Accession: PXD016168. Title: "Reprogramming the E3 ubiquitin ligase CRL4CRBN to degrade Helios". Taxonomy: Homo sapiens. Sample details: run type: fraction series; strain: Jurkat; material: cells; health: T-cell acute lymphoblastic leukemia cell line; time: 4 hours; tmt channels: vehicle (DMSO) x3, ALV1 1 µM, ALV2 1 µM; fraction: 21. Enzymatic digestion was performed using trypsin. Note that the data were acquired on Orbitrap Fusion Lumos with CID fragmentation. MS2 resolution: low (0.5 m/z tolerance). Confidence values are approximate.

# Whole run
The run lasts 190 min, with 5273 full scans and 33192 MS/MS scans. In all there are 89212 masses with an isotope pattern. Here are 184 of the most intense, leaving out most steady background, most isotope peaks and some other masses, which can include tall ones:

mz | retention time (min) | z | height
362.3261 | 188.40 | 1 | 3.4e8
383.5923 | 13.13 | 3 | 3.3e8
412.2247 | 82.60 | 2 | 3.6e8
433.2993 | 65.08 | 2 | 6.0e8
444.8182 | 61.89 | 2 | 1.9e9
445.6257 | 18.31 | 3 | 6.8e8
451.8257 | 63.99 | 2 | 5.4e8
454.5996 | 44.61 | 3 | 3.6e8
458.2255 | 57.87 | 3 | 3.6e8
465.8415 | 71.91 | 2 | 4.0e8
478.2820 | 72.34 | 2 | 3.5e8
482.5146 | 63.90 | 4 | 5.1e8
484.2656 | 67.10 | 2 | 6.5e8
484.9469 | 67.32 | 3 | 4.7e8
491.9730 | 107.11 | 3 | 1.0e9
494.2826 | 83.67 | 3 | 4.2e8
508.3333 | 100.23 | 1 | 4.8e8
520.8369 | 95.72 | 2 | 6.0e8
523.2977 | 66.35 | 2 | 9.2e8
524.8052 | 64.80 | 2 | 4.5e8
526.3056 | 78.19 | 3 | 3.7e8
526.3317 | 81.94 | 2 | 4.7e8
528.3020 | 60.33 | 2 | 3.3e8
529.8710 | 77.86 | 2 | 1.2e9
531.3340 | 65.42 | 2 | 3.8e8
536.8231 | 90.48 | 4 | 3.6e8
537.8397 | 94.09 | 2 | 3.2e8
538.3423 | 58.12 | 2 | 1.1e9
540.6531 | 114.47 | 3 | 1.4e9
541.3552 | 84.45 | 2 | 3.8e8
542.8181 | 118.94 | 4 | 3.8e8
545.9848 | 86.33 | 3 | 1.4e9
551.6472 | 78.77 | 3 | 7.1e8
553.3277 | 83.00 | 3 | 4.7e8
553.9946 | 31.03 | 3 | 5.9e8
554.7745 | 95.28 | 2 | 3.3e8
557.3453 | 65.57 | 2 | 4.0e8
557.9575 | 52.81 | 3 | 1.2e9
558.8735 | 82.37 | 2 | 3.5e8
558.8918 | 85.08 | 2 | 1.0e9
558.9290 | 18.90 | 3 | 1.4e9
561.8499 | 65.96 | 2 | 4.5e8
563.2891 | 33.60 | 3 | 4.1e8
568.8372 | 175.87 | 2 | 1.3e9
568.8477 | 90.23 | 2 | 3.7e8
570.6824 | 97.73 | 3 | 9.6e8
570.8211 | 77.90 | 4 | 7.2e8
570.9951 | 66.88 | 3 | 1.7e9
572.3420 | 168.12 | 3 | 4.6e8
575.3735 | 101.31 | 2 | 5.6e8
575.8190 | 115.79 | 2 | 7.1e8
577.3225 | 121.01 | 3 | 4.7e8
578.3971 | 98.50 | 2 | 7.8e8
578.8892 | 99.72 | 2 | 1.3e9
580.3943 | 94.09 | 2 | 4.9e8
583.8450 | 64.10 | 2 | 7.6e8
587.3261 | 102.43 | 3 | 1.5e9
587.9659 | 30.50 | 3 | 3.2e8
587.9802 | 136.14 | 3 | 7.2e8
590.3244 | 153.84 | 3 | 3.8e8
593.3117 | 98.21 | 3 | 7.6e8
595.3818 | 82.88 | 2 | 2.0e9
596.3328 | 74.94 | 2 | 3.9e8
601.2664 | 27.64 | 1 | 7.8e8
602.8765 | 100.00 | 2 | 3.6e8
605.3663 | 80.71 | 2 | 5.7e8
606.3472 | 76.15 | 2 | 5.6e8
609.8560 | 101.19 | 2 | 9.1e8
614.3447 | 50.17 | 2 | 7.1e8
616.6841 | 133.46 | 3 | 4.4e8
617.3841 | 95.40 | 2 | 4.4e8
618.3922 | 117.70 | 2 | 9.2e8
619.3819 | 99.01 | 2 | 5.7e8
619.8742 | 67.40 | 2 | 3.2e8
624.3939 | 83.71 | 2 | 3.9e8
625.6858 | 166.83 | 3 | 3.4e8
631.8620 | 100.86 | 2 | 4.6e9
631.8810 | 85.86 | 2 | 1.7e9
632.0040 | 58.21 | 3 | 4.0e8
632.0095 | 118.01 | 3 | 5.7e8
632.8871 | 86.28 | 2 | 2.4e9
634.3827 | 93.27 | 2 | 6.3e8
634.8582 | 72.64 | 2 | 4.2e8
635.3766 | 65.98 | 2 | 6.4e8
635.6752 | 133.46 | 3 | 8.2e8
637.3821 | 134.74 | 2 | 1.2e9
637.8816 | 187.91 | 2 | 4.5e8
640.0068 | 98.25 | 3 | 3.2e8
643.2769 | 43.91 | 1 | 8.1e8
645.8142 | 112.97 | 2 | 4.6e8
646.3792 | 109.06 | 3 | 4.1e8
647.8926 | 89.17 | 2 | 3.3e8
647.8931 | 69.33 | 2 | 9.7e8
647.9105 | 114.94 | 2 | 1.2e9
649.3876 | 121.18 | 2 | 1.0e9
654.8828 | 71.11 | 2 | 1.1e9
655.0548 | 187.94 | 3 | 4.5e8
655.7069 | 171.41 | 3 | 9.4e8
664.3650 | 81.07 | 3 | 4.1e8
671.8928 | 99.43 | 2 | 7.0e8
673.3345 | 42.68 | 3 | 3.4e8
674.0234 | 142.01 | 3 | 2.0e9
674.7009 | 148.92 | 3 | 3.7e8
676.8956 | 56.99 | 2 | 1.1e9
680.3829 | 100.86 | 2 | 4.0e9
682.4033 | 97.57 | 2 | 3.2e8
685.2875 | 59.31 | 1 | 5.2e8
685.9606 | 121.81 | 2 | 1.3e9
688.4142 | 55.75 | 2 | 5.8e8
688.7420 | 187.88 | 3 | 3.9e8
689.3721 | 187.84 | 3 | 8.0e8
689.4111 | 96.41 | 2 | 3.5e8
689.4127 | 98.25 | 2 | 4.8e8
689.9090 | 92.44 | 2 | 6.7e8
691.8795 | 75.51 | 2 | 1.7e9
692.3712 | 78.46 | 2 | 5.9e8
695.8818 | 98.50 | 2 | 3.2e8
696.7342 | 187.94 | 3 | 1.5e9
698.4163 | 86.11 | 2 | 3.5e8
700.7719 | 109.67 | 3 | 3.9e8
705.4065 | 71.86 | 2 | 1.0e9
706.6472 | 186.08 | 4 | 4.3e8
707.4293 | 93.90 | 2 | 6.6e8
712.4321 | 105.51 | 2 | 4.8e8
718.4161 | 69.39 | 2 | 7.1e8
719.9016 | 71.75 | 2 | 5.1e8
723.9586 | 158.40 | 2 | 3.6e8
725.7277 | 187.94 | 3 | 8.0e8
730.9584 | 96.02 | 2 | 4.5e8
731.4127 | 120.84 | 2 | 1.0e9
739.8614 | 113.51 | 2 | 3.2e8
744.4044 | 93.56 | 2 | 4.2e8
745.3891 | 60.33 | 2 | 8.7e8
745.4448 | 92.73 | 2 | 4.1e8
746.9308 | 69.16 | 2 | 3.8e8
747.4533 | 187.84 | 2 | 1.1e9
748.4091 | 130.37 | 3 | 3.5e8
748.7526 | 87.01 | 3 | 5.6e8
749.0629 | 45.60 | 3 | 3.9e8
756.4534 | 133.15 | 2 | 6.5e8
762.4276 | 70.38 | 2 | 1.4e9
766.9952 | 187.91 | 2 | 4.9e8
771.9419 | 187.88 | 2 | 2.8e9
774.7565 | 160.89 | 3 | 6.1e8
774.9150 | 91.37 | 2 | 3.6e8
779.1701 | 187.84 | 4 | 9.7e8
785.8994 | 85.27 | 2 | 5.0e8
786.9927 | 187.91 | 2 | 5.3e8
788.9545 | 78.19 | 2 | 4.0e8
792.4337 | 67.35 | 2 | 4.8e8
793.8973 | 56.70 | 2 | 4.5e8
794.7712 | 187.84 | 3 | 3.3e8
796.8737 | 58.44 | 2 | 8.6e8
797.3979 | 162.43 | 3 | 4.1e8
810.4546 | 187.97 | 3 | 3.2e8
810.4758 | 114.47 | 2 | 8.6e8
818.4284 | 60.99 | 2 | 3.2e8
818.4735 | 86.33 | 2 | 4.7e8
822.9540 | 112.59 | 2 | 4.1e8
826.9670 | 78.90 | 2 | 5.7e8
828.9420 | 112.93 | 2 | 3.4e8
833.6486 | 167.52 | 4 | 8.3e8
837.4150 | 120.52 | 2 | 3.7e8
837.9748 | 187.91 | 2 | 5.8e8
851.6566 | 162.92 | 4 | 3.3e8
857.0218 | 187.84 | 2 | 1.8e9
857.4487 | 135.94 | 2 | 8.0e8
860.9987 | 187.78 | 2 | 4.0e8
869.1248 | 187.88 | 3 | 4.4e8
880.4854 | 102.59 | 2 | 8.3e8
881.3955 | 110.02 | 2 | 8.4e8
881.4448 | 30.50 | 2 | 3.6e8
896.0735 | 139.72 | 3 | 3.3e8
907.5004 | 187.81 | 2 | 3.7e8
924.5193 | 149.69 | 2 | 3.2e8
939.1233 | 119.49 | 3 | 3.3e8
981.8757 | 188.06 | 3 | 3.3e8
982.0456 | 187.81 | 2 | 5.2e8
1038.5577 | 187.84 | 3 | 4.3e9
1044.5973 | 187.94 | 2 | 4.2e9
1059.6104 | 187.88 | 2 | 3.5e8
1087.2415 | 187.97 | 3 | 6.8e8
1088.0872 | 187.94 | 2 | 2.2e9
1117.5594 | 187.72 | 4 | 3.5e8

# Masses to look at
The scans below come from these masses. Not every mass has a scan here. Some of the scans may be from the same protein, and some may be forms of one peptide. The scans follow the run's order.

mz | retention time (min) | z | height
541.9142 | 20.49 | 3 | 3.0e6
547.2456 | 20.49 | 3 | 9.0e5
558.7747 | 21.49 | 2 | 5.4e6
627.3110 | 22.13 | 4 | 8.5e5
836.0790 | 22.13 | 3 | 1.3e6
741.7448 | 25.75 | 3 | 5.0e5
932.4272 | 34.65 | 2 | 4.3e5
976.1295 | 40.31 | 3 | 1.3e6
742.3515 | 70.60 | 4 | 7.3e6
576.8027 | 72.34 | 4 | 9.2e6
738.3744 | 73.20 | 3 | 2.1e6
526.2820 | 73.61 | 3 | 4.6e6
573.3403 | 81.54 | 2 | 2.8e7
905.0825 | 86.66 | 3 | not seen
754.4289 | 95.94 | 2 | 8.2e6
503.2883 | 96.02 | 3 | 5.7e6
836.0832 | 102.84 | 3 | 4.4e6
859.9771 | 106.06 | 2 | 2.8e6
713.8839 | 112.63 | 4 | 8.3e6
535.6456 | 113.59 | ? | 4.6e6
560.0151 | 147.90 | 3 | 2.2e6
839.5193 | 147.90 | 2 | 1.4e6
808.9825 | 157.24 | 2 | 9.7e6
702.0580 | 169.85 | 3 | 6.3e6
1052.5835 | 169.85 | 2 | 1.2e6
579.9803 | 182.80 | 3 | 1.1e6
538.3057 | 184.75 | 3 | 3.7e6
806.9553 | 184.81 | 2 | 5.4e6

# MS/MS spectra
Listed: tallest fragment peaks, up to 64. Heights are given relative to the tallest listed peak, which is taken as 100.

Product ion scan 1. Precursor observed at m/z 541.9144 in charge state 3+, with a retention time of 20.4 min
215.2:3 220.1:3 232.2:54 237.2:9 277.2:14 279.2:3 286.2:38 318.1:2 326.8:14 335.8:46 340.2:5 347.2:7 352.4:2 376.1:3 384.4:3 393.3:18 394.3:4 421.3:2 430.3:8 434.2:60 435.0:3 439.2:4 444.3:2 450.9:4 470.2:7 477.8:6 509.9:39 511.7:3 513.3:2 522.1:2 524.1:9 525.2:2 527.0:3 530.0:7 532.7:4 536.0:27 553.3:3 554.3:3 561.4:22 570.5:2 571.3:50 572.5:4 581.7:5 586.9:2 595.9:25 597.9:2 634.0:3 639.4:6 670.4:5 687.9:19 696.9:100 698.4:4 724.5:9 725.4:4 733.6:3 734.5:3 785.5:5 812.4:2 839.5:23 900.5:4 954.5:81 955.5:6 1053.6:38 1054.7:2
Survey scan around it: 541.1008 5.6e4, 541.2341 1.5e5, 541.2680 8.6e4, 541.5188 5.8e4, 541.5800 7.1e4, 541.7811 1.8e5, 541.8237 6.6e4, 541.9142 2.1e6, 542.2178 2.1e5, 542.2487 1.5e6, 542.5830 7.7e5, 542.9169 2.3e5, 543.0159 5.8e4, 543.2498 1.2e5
Interpreted peaks: y2 232.2, y3 347.2, y4 434.2, y5 571.3, y5++ 286.2, y6 670.4, y6++ 335.8, y7 785.5, y7++ 393.3, y8 900.5, y8++ 450.9, y10++ 597.9, b2 430.3, b3 561.4, b4 724.5, b5 839.5, b6 954.5, b6++ 477.8, b7 1053.6, b8++ 595.9, b9++ 639.4, b10++ 696.9, y2-NH3 215.2, y5-H2O 553.3, y5-NH3 554.3, y6-H2O++ 326.8, b10-H2O++ 687.9, precursor-H2O+++ 536.0, y4 M+1 435.0, y5 M+1 572.5, b6 M+1 955.5, b7 M+1 1054.7
Proposed peptide: [TMT6plex]-AEMYDDVHSDGR
Match confidence: high

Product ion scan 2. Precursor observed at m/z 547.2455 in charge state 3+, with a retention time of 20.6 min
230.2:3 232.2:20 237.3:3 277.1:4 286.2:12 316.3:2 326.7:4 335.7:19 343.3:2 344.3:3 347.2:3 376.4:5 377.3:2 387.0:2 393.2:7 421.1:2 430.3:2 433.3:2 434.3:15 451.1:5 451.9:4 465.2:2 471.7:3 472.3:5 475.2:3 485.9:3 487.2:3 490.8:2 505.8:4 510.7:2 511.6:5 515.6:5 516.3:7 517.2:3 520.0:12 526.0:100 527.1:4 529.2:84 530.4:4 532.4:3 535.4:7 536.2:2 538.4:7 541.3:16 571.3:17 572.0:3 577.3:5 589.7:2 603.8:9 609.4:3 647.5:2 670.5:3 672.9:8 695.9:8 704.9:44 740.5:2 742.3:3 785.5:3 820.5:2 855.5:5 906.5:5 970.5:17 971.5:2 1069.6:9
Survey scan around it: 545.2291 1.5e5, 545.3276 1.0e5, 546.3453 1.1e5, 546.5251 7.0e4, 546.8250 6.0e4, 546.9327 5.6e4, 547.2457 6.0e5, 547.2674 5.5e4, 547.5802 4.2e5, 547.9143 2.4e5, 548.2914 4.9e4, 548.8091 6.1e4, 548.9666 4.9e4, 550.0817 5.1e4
Compared with scan 1, this peptide measures about 15.99 Da heavier. Recurring here: that scan's y2, y3, y4, y5, y5++, y6++, y7 and y7++. Shifted by that mass, divided by the ion's charge: that scan's b3 to 577.3, b4 to 740.5, b5 to 855.5, b6 to 970.5, b6++ to 485.9.
Interpreted peaks: y2 232.2, y3 347.2, y4 434.3, y5 571.3, y5++ 286.2, y6++ 335.7, y7 785.5, y7++ 393.2, y9++ 532.4, b2 430.3, b3 577.3, b4 740.5, b5 855.5, b6 970.5, b6++ 485.9, b7 1069.6, b7++ 535.4, b8++ 603.8, b9++ 647.5, b10++ 704.9, precursor-H2O+++ 541.3, b6 M+1 971.5
Proposed peptide: [TMT6plex]-AEM[Oxidation]YDDVHSDGR
Match confidence: high

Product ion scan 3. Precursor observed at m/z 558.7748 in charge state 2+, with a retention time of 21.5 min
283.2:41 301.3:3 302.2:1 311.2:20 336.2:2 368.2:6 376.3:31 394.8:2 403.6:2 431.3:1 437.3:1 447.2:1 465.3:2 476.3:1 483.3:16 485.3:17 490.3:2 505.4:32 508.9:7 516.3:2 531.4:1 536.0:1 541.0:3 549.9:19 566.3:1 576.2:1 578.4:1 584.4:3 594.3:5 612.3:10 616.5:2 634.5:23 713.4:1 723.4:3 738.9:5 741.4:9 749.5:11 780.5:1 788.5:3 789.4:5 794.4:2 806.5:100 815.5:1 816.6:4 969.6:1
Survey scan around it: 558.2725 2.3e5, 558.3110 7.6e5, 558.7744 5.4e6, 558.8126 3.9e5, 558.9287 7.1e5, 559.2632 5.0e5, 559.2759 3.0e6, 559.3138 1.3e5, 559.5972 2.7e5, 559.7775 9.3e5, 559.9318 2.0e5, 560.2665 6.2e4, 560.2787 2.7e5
Interpreted peaks: y1 376.3, y2 505.4, y3 634.5, y4 749.5, y5 806.5, y6++ 485.3, b2 311.2, b3 368.2, b4 483.3, b5 612.3, b6 741.4, y5-H2O 788.5, y5-NH3 789.4, b4-H2O 465.3, b5-H2O 594.3, b6-H2O 723.4, a2 283.2, a5 584.4, precursor-H2O++ 549.9
Proposed peptide: FYGDEEK[TMT6plex]
Match confidence: high

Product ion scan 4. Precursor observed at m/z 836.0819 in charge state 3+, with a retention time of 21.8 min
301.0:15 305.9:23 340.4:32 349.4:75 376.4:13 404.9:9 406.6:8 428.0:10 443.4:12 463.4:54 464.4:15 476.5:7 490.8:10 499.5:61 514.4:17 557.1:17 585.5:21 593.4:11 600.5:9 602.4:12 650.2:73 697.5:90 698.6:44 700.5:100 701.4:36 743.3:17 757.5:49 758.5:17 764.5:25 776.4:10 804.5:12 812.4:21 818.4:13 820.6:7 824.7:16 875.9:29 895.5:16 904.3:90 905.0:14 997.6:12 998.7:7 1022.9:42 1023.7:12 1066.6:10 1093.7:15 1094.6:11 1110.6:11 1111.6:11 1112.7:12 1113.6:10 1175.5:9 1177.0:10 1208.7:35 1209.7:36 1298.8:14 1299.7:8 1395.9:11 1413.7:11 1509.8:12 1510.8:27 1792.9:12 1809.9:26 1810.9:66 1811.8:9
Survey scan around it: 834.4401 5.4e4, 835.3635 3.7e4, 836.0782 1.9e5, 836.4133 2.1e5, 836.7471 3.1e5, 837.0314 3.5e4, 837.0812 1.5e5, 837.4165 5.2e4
Interpreted peaks: y1 376.4, y2 463.4, y3 600.5, y3++ 301.0, y4 697.5, y4++ 349.4, y5 812.4, y5++ 406.6, y7 997.6, y7++ 499.5, y8 1112.7, y8++ 557.1, y10 1298.8, y10++ 650.2, y11 1413.7, y12++ 743.3, y16++ 904.3, b3 443.4, b4 514.4, b5 585.5, b6 700.5, b7 757.5, b8++ 428.0, b9++ 476.5, b11 1093.7, b12 1208.7, b15 1509.8, b18 1809.9, b20++ 1022.9, b18-NH3 1792.9, y2 M+1 464.4, y4 M+1 698.6, b6 M+1 701.4, b7 M+1 758.5, y7 M+1 998.7, y8 M+1 1113.6, y10 M+1 1299.7
Proposed peptide: [TMT6plex]-AAAAADGPPAADGEDGQDPHSK[TMT6plex]
Match confidence: high

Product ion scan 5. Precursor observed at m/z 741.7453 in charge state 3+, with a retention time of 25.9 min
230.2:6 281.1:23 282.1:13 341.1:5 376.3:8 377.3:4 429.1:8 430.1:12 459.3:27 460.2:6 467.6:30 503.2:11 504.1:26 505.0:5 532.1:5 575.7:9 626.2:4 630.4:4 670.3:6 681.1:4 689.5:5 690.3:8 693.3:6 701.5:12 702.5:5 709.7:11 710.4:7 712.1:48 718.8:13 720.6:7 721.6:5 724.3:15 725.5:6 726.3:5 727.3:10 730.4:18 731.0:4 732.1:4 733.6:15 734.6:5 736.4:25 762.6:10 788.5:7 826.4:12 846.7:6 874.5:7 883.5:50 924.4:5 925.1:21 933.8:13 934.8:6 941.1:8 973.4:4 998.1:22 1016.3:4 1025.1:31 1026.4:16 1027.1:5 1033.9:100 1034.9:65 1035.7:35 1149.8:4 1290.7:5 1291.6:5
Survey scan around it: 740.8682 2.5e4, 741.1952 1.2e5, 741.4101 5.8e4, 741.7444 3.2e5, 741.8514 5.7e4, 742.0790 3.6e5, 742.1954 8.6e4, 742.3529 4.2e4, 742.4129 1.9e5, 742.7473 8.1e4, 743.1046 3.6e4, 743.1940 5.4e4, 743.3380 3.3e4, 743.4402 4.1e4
Interpreted peaks: y1 376.3, y2 733.6, y3 846.7, y4 933.8, y4++ 467.6, y6 1149.8, y6++ 575.7, y7++ 626.2, y8++ 690.3, y9++ 718.8, y12++ 826.4, b2 459.3, b4 630.4, b5 701.5, b6 788.5, b8 973.4, b11 1290.7, b12++ 689.5, y9-H2O++ 709.7, b2 M+1 460.2, b5 M+1 702.5, y2 M+1 734.6, y4 M+1 934.8
Proposed peptide: [TMT6plex]-NDNGASGQTSESIK[TMT6plex]K[TMT6plex]
Match confidence: high

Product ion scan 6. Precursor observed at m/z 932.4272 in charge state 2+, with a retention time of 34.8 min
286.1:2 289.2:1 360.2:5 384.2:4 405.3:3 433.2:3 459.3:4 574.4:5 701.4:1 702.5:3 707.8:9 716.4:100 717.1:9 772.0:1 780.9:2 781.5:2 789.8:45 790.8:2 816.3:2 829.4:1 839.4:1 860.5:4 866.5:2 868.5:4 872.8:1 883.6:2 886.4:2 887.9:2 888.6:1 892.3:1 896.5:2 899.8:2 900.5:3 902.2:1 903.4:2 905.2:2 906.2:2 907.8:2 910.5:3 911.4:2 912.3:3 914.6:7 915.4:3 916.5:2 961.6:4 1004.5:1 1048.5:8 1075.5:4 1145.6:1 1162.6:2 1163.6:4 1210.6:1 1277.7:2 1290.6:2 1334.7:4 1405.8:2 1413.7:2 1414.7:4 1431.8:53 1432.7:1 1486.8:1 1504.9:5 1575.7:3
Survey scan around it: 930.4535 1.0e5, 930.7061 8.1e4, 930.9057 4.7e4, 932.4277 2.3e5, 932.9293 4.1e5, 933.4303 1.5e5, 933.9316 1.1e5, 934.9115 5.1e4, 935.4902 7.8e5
Interpreted peaks: y3 360.2, y4 459.3, y5 574.4, y6 702.5, y8 860.5, y9 961.6, y10 1048.5, y11 1163.6, y12 1277.7, y13 1334.7, y14 1431.8, y14++ 716.4, y15++ 789.8, b3 286.1, b4 433.2, b7 701.4, b8 816.3, b9 903.4, b10 1004.5, b11 1075.5, b12 1162.6, b13 1290.6, b14 1405.8, b15 1504.9, b16 1575.7, y14-H2O 1413.7, y14-NH3 1414.7, y15-H2O++ 780.9, b9-NH3 886.4, a4 405.3, y14-H2O++ or y14-NH3++ 707.8, y14 M+1 1432.7
Proposed peptide: ADVFPGNDSTASQDVANR
Match confidence: high

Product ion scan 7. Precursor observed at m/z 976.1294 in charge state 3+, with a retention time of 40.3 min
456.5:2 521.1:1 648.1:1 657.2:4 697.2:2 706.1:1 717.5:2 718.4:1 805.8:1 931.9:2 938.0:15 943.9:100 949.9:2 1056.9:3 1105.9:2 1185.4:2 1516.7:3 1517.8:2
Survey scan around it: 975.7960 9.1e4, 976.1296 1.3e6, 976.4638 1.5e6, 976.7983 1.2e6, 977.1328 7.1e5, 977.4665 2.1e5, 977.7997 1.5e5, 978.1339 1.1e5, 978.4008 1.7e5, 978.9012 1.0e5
Interpreted peaks: y6 717.5, y13 1516.7, b16++ 1105.9, b9-H3PO4++ 657.2, b16-H3PO4++ 1056.9, precursor-H3PO4+++ 943.9, y6 M+1 718.4, y13 M+1 1517.8
Proposed peptide: [TMT6plex]-AAK[TMT6plex]LS[Phospho]EGSQPAEEEEDQETPSR
Match confidence: low
Could also be: [TMT6plex]-AAK[TMT6plex]LSEGS[Phospho]QPAEEEEDQETPSR (very low)
The peaks do not settle the modification site.

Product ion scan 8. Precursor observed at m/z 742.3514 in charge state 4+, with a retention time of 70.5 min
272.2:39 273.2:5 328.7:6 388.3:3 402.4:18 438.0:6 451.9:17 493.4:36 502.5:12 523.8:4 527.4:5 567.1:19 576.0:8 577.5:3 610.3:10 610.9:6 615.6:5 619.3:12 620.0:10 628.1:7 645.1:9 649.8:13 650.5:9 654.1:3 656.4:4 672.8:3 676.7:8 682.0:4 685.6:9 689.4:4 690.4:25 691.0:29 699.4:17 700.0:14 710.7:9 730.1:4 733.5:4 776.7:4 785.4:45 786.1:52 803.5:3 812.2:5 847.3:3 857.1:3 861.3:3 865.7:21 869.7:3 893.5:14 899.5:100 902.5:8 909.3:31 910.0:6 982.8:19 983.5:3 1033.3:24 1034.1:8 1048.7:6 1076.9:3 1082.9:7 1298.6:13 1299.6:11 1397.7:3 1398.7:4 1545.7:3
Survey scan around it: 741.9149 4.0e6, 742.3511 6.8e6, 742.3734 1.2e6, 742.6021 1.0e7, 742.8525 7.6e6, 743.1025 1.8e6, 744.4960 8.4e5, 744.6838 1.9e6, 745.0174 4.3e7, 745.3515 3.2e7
Interpreted peaks: y2 272.2, y9++ 615.6, y10++ 672.8, y13++ 785.4, y14++ 865.7, y14+++ 577.5, y15++ 909.3, y16++ 982.8, y17++ 1033.3, b2 527.4, b3 656.4, b3++ 328.7, b4++ 402.4, b5 902.5, b5++ 451.9, b6++ 502.5, b7++ 576.0, b8++ 619.3, b9 1397.7, b13++ 869.7, b20+++ 899.5, y11-NH3 1398.7, b6-H2O++ 493.4
Proposed peptide: [TMT6plex]-C[Carbamidomethyl]HEFVTFSC[Carbamidomethyl]PGADK[TMT6plex]GPDTDDPR
Match confidence: high

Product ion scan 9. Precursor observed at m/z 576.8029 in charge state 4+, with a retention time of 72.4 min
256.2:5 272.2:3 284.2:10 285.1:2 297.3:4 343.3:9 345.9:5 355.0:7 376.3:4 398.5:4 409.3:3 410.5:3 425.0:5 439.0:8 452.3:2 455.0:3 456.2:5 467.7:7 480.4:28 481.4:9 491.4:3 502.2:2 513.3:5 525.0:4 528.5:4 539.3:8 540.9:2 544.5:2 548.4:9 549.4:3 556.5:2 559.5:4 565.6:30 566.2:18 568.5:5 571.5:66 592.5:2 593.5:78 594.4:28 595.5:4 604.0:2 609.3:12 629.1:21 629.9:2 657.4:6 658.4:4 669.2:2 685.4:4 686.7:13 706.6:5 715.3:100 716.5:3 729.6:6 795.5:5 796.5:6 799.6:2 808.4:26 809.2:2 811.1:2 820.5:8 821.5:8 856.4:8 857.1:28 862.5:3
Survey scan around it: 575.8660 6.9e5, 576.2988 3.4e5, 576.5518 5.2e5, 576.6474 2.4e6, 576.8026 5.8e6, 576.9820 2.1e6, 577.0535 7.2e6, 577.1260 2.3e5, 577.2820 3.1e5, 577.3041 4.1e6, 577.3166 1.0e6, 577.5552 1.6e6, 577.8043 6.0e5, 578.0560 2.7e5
Interpreted peaks: y1 376.3, y2 491.4, y3 548.4, y4 685.4, y9++ 629.1, y10++ 686.7, y11++ 715.3, y12++ 808.4, y13++ 856.4, y14+++ 609.3, b1 343.3, b2 480.4, b3 593.5, a2 452.3, a3 or y13-H2O+++ 565.6, y13+++ or y8++ 571.5, b2 M+1 481.4, y3 M+1 549.4, b3 M+1 594.4
Proposed peptide: [TMT6plex]-LHIPWGDNSNQQHGDK[TMT6plex]
Match confidence: high

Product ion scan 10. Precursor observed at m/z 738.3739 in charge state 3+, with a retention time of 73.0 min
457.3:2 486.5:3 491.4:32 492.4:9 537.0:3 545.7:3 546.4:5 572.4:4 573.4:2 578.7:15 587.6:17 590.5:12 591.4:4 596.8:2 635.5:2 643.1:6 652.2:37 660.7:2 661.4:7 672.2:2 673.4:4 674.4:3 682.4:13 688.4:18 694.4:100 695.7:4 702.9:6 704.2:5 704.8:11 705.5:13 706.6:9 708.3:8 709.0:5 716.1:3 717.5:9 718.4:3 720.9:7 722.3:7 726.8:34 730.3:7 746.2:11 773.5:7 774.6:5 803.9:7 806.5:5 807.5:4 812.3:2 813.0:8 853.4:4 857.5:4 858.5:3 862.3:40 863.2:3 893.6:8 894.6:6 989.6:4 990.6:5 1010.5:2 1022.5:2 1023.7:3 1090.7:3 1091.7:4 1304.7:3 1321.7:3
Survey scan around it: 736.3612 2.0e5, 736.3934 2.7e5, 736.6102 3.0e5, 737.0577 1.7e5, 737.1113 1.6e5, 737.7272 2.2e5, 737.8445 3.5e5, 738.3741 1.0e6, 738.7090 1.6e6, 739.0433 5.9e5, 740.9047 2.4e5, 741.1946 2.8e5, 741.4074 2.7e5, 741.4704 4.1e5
Interpreted peaks: y2 491.4, y3 590.5, y4 705.5, y5 806.5, y6 893.6, y7 1022.5, y11++ 720.9, b5 773.5, b7 989.6, b8 1090.7, b14++ 862.3, y3-H2O 572.4, y4-NH3 688.4, b9-H2O++ 587.6, b10-H2O++ 652.2, b12-H2O++ 746.2, y2 M+1 492.4, y3 M+1 591.4, b5 M+1 774.6, y6 M+1 894.6
Proposed peptide: [TMT6plex]-DLSEVSETTESTDVK[TMT6plex]D
Match confidence: high

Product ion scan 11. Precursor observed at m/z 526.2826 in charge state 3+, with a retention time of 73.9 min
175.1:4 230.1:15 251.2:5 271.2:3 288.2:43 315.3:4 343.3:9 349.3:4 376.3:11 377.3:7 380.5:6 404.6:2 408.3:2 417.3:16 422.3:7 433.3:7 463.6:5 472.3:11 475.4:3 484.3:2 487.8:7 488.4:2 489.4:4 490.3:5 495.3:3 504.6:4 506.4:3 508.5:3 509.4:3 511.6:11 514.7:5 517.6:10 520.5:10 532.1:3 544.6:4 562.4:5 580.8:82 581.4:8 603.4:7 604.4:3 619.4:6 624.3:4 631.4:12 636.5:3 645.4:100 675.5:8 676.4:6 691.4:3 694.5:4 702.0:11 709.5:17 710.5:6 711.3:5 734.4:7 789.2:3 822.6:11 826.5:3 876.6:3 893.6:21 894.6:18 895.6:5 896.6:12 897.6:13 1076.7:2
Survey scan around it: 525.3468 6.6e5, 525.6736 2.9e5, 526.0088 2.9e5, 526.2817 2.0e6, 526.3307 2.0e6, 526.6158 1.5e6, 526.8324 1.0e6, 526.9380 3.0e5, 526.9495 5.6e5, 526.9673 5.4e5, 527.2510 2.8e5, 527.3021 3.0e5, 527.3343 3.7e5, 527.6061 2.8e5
Interpreted peaks: y1 175.1, y2 288.2, y3 417.3, y5 603.4, y6 734.4, y9 1076.7, b5++ 422.3, b6++ 487.8, b8++ 580.8, b9++ 645.4, b10++ 702.0, y2-NH3 271.2, b2-NH3 484.3, precursor-H2O+++ 520.5, y5 M+1 604.4
Proposed peptide: [TMT6plex]-RDLTQMADELR
Match confidence: high

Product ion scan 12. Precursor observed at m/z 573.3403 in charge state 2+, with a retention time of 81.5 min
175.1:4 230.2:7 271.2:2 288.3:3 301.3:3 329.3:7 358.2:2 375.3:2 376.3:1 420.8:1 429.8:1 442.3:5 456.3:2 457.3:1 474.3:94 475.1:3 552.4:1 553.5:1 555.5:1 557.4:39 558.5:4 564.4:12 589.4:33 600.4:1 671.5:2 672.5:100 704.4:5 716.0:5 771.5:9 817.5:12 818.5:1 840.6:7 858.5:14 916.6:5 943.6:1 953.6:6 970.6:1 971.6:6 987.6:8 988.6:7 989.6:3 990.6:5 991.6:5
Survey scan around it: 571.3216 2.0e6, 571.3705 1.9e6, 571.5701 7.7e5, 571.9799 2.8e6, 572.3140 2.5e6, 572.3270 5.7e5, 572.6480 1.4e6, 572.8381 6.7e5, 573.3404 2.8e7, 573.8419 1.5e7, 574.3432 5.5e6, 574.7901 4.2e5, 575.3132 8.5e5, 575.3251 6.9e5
Interpreted peaks: y1 175.1, y2 288.3, y3 375.3, y4 474.3, y5 589.4, y6 704.4, y7 817.5, b1 329.3, b2 442.3, b3 557.4, b4 672.5, b5 771.5, b6 858.5, b7 971.6, y2-NH3 271.2, y4-H2O 456.3, b6-H2O 840.6, b7-H2O 953.6, a1 301.3, precursor-H2O++ 564.4, y4 M+1 475.1, b3 M+1 558.5, y7 M+1 818.5
Proposed peptide: [TMT6plex]-VLDDVSIR
Match confidence: high

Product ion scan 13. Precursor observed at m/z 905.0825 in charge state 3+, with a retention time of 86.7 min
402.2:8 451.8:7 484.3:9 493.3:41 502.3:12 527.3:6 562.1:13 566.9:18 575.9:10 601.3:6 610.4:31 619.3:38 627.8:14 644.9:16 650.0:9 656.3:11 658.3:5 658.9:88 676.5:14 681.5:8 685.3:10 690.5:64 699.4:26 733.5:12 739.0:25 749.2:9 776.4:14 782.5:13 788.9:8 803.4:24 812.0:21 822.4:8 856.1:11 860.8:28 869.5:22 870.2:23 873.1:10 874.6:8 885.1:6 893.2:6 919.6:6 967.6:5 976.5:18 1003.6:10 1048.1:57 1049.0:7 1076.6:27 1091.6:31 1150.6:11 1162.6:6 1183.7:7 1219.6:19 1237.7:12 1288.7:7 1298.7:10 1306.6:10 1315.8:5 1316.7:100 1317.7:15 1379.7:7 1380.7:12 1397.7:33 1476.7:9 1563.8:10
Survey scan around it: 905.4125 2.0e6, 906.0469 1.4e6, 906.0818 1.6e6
Against scan 8, the neutral mass is about 253.15 Da lighter. Shared peaks include that scan's b2, b3, b4++, b5++, b6++, b7++, b9 and b13++. Shifted by that mass, divided by the ion's charge: that scan's y13++ to 658.9 (y11++ here), y15++ to 782.5 (y13++ here), y16++ to 856.1 (y14++ here).
Interpreted peaks: y6 619.3, y7 976.5, y8 1091.6, y10 1219.6, y10++ 610.4, y11 1316.7, y11++ 658.9, y12 1476.7, y13 1563.8, y13++ 782.5, y14++ 856.1, b2 527.3, b3 656.3, b4 803.4, b4++ 402.2, b5++ 451.8, b6 1003.6, b6++ 502.3, b7 1150.6, b7++ 575.9, b8 1237.7, b9 1397.7, b11++ 776.4, b12++ 812.0, b13++ 869.5, b14++ 1048.1, b15++ 1076.6, b17+++ 788.9, y11-H2O++ 650.0, b9-H2O 1379.7, b9++ or b14+++ 699.4, y12++ or b10-H2O++ 739.0, y11 M+1 1317.7
Proposed peptide: [TMT6plex]-C[Carbamidomethyl]HEFVTFSC[Carbamidomethyl]PGADK[TMT6plex]GPDTDD
Match confidence: high

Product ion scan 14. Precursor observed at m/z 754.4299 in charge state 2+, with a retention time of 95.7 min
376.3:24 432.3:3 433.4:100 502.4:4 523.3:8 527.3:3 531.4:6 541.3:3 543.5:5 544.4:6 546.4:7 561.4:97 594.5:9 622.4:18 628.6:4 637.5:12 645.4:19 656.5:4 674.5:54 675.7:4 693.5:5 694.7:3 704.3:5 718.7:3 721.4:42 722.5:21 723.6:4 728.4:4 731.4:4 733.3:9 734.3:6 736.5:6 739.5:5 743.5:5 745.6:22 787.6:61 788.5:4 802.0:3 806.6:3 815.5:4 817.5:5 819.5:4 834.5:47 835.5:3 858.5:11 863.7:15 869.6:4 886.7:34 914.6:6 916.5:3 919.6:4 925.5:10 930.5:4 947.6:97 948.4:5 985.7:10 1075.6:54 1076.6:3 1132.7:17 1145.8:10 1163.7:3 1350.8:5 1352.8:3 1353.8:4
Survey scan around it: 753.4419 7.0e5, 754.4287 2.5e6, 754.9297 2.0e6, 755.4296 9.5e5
Interpreted peaks: y1 376.3, y2 433.4, y3 561.4, y4 674.5, y5 787.6, y6 886.7, y7 985.7, y8 1145.8, y9++ 637.5, b4 523.3, b5 622.4, b6 721.4, b7 834.5, b8 947.6, b9 1075.6, b10 1132.7, y3-H2O 543.5, y3-NH3 544.4, y4-H2O 656.5, y6-NH3 869.6, b6-NH3 704.3, b7-NH3 817.5, b8-NH3 930.5, a8 919.6, precursor-H2O++ 745.6, y4 M+1 675.7, b6 M+1 722.5, y5 M+1 788.5, b7 M+1 835.5, b8 M+1 948.4, b9 M+1 1076.6
Proposed peptide: AYQC[Carbamidomethyl]VVLLQGK[TMT6plex]
Match confidence: high

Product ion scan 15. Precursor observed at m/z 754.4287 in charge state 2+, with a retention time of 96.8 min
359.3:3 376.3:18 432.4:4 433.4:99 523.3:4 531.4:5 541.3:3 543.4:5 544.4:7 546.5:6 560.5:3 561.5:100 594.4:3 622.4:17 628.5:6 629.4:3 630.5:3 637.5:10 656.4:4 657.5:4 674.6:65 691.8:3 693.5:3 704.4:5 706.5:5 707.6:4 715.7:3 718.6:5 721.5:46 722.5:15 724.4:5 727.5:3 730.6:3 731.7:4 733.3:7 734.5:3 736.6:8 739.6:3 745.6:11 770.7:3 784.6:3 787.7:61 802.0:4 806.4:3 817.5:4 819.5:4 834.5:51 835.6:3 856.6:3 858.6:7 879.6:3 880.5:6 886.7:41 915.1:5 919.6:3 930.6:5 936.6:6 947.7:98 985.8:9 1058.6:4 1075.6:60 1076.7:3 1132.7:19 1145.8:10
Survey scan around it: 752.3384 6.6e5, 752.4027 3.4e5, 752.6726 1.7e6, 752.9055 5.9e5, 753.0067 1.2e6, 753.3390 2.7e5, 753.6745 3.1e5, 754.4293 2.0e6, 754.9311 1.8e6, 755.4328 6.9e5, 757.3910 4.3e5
Same precursor as scan 14. The peaks in common include that scan's y2, y3, y4, y5, y6, y7, y8 and y9++.
Interpreted peaks: y1 376.3, y2 433.4, y3 561.5, y4 674.6, y5 787.7, y6 886.7, y7 985.8, y8 1145.8, y9++ 637.5, b4 523.3, b5 622.4, b6 721.5, b7 834.5, b8 947.7, b9 1075.6, b10 1132.7, y3-H2O 543.4, y3-NH3 544.4, y4-NH3 657.5, y5-NH3 770.7, b6-NH3 704.4, b7-NH3 817.5, b8-NH3 930.6, b9-NH3 1058.6, a5 594.4, a6 693.5, a8 919.6, precursor-H2O++ 745.6, b6 M+1 722.5, b7 M+1 835.6, b9 M+1 1076.7
Proposed peptide: AYQC[Carbamidomethyl]VVLLQGK[TMT6plex]
Match confidence: high

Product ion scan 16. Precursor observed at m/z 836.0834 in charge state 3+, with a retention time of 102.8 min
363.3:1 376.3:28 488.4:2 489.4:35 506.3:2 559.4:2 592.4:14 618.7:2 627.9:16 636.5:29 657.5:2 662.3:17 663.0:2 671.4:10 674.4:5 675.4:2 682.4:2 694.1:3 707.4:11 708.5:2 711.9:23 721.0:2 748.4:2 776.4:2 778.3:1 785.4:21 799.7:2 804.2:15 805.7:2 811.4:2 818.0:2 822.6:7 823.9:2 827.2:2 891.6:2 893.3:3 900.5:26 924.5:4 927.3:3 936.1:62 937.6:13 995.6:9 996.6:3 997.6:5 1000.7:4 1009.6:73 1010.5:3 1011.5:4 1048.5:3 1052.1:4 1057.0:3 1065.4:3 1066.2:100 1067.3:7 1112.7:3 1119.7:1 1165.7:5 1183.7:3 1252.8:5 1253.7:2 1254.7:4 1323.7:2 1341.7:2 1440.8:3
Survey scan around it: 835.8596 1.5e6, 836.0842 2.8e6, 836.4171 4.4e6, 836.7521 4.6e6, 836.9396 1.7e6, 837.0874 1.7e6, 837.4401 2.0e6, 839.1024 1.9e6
Interpreted peaks: y1 376.3, y2 489.4, y3 636.5, y4 707.4, y5 822.6, y6 937.6, y8 1165.7, y9 1252.8, y10 1323.7, b5 811.4, b6 924.5, b7 1011.5, b9 1183.7, b9++ 592.4, b10 1254.7, b10++ 627.9, b11 1341.7, b11++ 671.4, b12 1440.8, b12++ 721.0, b13++ 785.4, b15++ 900.5, b16++ 936.1, b17++ 1009.6, b18++ 1066.2, b12-H2O++ 711.9, b13-H2O++ 776.4, b17-H2O++ 1000.7, y10++ or b11-H2O++ 662.3, y4 M+1 708.5, y9 M+1 1253.7
Proposed peptide: [TMT6plex]-HEADELSGDASVEDDAFIK[TMT6plex]
Match confidence: high

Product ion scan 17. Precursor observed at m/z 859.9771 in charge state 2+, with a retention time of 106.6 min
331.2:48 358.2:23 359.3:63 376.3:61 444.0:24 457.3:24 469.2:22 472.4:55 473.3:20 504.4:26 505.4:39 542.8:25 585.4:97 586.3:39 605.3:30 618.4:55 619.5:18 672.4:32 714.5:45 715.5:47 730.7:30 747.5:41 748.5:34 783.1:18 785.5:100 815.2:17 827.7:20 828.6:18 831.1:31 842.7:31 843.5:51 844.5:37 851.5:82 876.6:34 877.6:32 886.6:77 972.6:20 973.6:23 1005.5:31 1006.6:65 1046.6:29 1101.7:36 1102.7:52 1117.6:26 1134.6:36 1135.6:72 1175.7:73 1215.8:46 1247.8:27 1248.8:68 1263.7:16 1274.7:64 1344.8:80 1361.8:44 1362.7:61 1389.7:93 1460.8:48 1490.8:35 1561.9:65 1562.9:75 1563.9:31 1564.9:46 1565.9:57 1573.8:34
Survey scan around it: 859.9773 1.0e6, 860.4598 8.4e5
Interpreted peaks: y1 376.3, y2 505.4, y3 618.4, y4 747.5, y5 876.6, y6 1005.5, y7 1134.6, y8 1247.8, b1 359.3, b2 472.4, b3 585.4, b4 714.5, b5 843.5, b6 972.6, b7 1101.7, y1-H2O 358.2, y7-NH3 1117.6, a1 331.2, b2 M+1 473.3, b3 M+1 586.3, y3 M+1 619.5
Proposed peptide: [TMT6plex]-ELLEEEEIEK[TMT6plex]
Match confidence: high

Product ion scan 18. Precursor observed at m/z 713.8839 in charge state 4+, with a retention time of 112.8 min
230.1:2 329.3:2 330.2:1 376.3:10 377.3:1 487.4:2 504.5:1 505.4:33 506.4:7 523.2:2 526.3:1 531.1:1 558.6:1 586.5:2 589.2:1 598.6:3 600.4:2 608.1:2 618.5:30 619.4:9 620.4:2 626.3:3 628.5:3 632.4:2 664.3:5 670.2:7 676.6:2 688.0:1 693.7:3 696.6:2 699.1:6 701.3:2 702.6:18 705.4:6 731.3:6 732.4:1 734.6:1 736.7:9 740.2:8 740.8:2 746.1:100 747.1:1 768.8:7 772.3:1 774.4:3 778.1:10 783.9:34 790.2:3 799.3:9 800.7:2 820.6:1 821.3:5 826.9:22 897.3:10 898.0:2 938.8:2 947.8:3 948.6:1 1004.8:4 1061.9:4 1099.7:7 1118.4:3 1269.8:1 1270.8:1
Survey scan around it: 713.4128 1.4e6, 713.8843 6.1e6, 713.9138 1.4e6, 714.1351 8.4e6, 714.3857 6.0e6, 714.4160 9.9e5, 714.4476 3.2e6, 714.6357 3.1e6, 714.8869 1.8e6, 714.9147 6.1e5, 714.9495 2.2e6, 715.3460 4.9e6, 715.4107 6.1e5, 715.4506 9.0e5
Interpreted peaks: y1 376.3, y2 505.4, y3 618.5, b12++ 799.3, b14++ 897.3, b15++ 947.8, b16++ 1004.8, b18+++ 746.1, b20+++ 826.9, y2-H2O 487.4, y11-H2O++ 699.1, b19+++ or y19+++ 783.9, y1 M+1 377.3, y2 M+1 506.4, y3 M+1 619.4
Proposed peptide: [TMT6plex]-LC[Carbamidomethyl]QHFEAVHSGTPVTNNLLEK[TMT6plex]
Match confidence: high

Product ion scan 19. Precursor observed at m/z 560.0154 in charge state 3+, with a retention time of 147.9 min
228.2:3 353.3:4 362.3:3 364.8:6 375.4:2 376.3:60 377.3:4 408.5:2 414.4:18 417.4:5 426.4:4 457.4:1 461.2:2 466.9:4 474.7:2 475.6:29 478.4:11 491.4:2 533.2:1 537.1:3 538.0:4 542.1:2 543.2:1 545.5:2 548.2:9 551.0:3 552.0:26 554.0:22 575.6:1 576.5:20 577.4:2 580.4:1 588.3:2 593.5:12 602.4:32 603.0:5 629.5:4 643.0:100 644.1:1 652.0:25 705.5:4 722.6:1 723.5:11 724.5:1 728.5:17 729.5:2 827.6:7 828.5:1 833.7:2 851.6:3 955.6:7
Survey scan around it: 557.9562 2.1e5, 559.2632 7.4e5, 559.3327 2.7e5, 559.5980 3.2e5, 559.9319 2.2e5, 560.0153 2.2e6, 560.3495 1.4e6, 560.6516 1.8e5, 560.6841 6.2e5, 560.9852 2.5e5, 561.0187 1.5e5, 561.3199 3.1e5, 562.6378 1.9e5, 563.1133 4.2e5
Interpreted peaks: y1 376.3, y2 475.6, y3 576.5, y4 723.5, y4++ 362.3, y5 851.6, y5++ 426.4, b4 629.5, b5 728.5, b5++ 364.8, b6 827.6, b6++ 414.4, b7 955.6, b7++ 478.4, b8++ 552.0, b9++ 602.4, b10++ 652.0, y4-H2O 705.5, y5-H2O++ 417.4, y6-H2O++ 466.9, b9-H2O++ 593.5, b10-H2O++ 643.0, precursor-H2O+++ 554.0, y1 M+1 377.3, y3 M+1 577.4, y4 M+1 724.5, b5 M+1 729.5, b6 M+1 828.5
Proposed peptide: [TMT6plex]-GQTLVVQFTVK[TMT6plex]
Match confidence: high

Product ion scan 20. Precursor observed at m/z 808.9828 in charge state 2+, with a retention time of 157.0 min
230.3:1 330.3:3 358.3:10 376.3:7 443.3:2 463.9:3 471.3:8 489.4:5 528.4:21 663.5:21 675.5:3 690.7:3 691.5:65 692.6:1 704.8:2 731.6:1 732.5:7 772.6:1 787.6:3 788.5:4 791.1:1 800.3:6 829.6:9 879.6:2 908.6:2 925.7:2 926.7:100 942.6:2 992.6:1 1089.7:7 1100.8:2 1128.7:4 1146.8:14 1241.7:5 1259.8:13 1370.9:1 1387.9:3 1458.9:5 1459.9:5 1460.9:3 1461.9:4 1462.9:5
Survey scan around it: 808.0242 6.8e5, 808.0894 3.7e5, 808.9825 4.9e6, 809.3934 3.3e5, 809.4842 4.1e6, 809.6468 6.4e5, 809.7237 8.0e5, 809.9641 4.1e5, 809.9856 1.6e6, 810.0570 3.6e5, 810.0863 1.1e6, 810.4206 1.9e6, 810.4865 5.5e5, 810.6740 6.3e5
Interpreted peaks: y1 376.3, y2 489.4, y3 675.5, y4 732.5, y5 829.6, y6 926.7, y6++ 463.9, y7 1089.7, y8 1146.8, y9 1259.8, b1 358.3, b2 471.3, b3 528.4, b4 691.5, b5 788.5, b7 942.6, b8 1128.7, b9 1241.7, a1 330.3, a2 443.3, a4 663.5, b4 M+1 692.6
Proposed peptide: [TMT6plex]-QLGYPPGWLK[TMT6plex]
Match confidence: high

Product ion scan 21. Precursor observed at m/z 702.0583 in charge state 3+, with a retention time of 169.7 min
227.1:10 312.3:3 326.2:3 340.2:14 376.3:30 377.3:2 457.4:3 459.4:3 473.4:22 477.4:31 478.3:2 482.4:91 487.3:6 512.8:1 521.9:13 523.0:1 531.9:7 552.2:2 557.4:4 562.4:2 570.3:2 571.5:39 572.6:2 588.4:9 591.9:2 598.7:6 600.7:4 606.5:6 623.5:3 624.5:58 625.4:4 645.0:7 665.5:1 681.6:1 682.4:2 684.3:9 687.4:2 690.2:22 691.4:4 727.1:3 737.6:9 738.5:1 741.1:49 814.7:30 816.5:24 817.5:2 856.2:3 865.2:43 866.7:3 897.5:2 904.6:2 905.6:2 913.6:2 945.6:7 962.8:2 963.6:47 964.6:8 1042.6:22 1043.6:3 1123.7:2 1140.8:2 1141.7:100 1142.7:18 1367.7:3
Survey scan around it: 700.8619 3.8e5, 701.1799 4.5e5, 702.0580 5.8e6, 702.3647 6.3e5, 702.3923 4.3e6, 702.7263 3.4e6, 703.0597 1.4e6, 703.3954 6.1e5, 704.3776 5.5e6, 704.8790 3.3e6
Interpreted peaks: y1 376.3, y2 477.4, y3 624.5, y4 737.6, y5 866.7, y6 963.6, y6++ 482.4, y7++ 531.9, y9++ 645.0, b4 687.4, b5 816.5, b7 1042.6, b7++ 521.9, b8 1141.7, b8++ 571.5, b10 1367.7, b10++ 684.3, b11++ 741.1, b13++ 865.2, y3-H2O 606.5, y6-H2O 945.6, b8-H2O 1123.7, b8-H2O++ 562.4, b13-H2O++ 856.2, b12++ or y12-H2O++ 814.7, y1 M+1 377.3, y2 M+1 478.3, y3 M+1 625.4, y4 M+1 738.5, b5 M+1 817.5, y6 M+1 964.6, b7 M+1 1043.6, b8 M+1 1142.7
Proposed peptide: [TMT6plex]-QTLDEPEVPEIFTK[TMT6plex]
Match confidence: high

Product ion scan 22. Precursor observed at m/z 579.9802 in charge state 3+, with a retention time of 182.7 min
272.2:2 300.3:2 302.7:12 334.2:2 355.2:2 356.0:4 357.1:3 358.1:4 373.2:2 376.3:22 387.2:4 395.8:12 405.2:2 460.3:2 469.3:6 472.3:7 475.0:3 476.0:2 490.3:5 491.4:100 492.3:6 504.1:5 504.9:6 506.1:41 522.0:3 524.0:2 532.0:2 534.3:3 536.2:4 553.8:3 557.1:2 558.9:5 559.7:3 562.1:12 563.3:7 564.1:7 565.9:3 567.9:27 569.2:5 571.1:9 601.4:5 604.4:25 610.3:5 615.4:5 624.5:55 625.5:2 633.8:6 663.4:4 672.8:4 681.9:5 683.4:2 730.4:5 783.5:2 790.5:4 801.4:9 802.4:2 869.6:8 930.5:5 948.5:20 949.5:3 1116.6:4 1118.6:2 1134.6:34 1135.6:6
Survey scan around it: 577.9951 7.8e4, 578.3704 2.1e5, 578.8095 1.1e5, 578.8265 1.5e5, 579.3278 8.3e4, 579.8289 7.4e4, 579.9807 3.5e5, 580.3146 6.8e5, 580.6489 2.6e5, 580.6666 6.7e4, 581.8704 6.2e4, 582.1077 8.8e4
Interpreted peaks: y1 376.3, y2 491.4, y3 604.4, y3++ 302.7, y4++ 395.8, y5++ 469.3, y6++ 504.9, y8++ 633.8, y9++ 683.4, b4 373.2, b5 472.3, b6 601.4, b7 730.4, b8 801.4, b9 948.5, b10 1134.6, b10++ 567.9, b11++ 624.5, b12++ 681.9, b10-H2O 1116.6, y2 M+1 492.3, b8 M+1 802.4, b9 M+1 949.5, b10 M+1 1135.6
Proposed peptide: TGTLVEEAFWIDK[TMT6plex]
Match confidence: high

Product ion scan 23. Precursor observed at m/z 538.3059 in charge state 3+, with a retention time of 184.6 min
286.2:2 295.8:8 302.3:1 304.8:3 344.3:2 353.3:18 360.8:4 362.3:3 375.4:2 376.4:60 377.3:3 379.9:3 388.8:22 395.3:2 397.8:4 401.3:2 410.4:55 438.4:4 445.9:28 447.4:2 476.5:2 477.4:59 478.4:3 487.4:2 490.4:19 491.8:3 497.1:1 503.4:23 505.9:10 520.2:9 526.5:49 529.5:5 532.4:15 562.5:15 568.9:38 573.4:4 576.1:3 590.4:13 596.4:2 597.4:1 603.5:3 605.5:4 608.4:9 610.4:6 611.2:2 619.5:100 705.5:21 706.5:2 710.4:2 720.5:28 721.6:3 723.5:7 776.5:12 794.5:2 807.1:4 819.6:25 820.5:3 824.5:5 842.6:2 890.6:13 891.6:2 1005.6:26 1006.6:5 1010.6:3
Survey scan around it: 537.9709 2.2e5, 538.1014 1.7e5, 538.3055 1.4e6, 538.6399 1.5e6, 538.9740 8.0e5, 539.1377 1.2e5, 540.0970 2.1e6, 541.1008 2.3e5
Interpreted peaks: y1 376.4, y2 477.4, y3 608.4, y3++ 304.8, y4 723.5, y4++ 362.3, y5 794.5, y5++ 397.8, b3 573.4, b4 720.5, b5 819.6, b5++ 410.4, b6 890.6, b6++ 445.9, b7 1005.6, b7++ 503.4, b8++ 568.9, b9++ 619.5, y3-H2O 590.4, y4-H2O 705.5, y5-H2O 776.5, y5-H2O++ 388.8, y6-H2O++ 438.4, b5-H2O++ 401.3, b9-H2O++ 610.4, precursor-H2O+++ 532.4, y1 M+1 377.3, y2 M+1 478.4, b4 M+1 721.6, b5 M+1 820.5, b6 M+1 891.6, b7 M+1 1006.6
Proposed peptide: [TMT6plex]-LTEFVADMTK[TMT6plex]
Match confidence: high

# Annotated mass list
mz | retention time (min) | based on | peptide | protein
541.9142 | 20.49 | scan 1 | [TMT6plex]-AEMYDDVHSDGR | SUGP2
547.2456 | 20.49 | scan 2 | [TMT6plex]-AEM[Oxidation]YDDVHSDGR | SUGP2
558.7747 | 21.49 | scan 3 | FYGDEEK[TMT6plex] | CALR
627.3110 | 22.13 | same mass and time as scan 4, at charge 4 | [TMT6plex]-AAAAADGPPAADGEDGQDPHSK[TMT6plex] | TXNDC5
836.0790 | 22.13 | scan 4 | [TMT6plex]-AAAAADGPPAADGEDGQDPHSK[TMT6plex] | TXNDC5
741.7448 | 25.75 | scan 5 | [TMT6plex]-NDNGASGQTSESIK[TMT6plex]K[TMT6plex] | SLTM
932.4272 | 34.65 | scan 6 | ADVFPGNDSTASQDVANR | PRKCA
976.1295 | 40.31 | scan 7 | [TMT6plex]-AAK[TMT6plex]LS[Phospho]EGSQPAEEEEDQETPSR (site uncertain) | ACIN1
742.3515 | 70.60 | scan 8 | [TMT6plex]-C[Carbamidomethyl]HEFVTFSC[Carbamidomethyl]PGADK[TMT6plex]GPDTDDPR | PRKCA
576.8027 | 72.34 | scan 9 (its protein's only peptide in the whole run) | [TMT6plex]-LHIPWGDNSNQQHGDK[TMT6plex] | GNA13 (rests on one peptide)
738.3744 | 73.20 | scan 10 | [TMT6plex]-DLSEVSETTESTDVK[TMT6plex]D | NAA10
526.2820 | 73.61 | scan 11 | [TMT6plex]-RDLTQMADELR | NAA10
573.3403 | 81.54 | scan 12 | [TMT6plex]-VLDDVSIR | BPTF
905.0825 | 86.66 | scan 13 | [TMT6plex]-C[Carbamidomethyl]HEFVTFSC[Carbamidomethyl]PGADK[TMT6plex]GPDTDD | PRKCA
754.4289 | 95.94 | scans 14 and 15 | AYQC[Carbamidomethyl]VVLLQGK[TMT6plex] | RARS1
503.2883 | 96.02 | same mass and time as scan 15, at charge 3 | AYQC[Carbamidomethyl]VVLLQGK[TMT6plex] | RARS1
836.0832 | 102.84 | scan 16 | [TMT6plex]-HEADELSGDASVEDDAFIK[TMT6plex] | SLTM
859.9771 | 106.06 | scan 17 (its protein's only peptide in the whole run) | [TMT6plex]-ELLEEEEIEK[TMT6plex] | BIN2 (rests on one peptide)
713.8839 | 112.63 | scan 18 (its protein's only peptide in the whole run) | [TMT6plex]-LC[Carbamidomethyl]QHFEAVHSGTPVTNNLLEK[TMT6plex] | SPACA9 (rests on one peptide)
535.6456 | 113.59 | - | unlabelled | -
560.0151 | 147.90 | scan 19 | [TMT6plex]-GQTLVVQFTVK[TMT6plex] | CALR
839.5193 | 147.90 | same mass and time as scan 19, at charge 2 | [TMT6plex]-GQTLVVQFTVK[TMT6plex] | CALR
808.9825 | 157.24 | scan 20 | [TMT6plex]-QLGYPPGWLK[TMT6plex] | ZCCHC8
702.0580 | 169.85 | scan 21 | [TMT6plex]-QTLDEPEVPEIFTK[TMT6plex] | ZCCHC8
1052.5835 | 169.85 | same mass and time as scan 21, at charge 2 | [TMT6plex]-QTLDEPEVPEIFTK[TMT6plex] | ZCCHC8
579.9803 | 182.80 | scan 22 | TGTLVEEAFWIDK[TMT6plex] | ACIN1
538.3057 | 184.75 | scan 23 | [TMT6plex]-LTEFVADMTK[TMT6plex] | BPTF
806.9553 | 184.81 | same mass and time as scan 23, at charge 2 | [TMT6plex]-LTEFVADMTK[TMT6plex] | BPTF

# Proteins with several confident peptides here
- Scans 3 and 19: 2 peptides of Calreticulin (CALR, P27797). These scans cover residues 56-62 and 88-98 of its 417 residues.
- Scans 5 and 16: 2 peptides of SAFB-like transcription modulator (SLTM, Q9NWH9). These scans cover residues 87-105 and 528-542 of its 1034 residues.
- Scans 6, 8 and 13: 3 peptides of Protein kinase C alpha type (PRKCA, P17252). These scans cover residues 2-19 and 78-99 of its 672 residues.
- Scans 7 and 22: 2 peptides of Apoptotic chromatin condensation inducer in the nucleus (ACIN1, Q9UKV3). These scans cover residues 236-257 and 1035-1047 of its 1341 residues.
- Scans 10 and 11: 2 peptides of N-alpha-acetyltransferase 10 (NAA10, P41227). These scans cover residues 149-159 and 211-226 of its 235 residues.
- Scans 12 and 23: 2 peptides of Nucleosome-remodeling factor subunit BPTF (BPTF, Q12830). These scans cover residues 1292-1299 and 2989-2998 of its 3046 residues.
- Scans 20 and 21: 2 peptides of Zinc finger CCHC domain-containing protein 8 (ZCCHC8, Q6NZY4). These scans cover residues 315-324 and 576-589 of its 707 residues.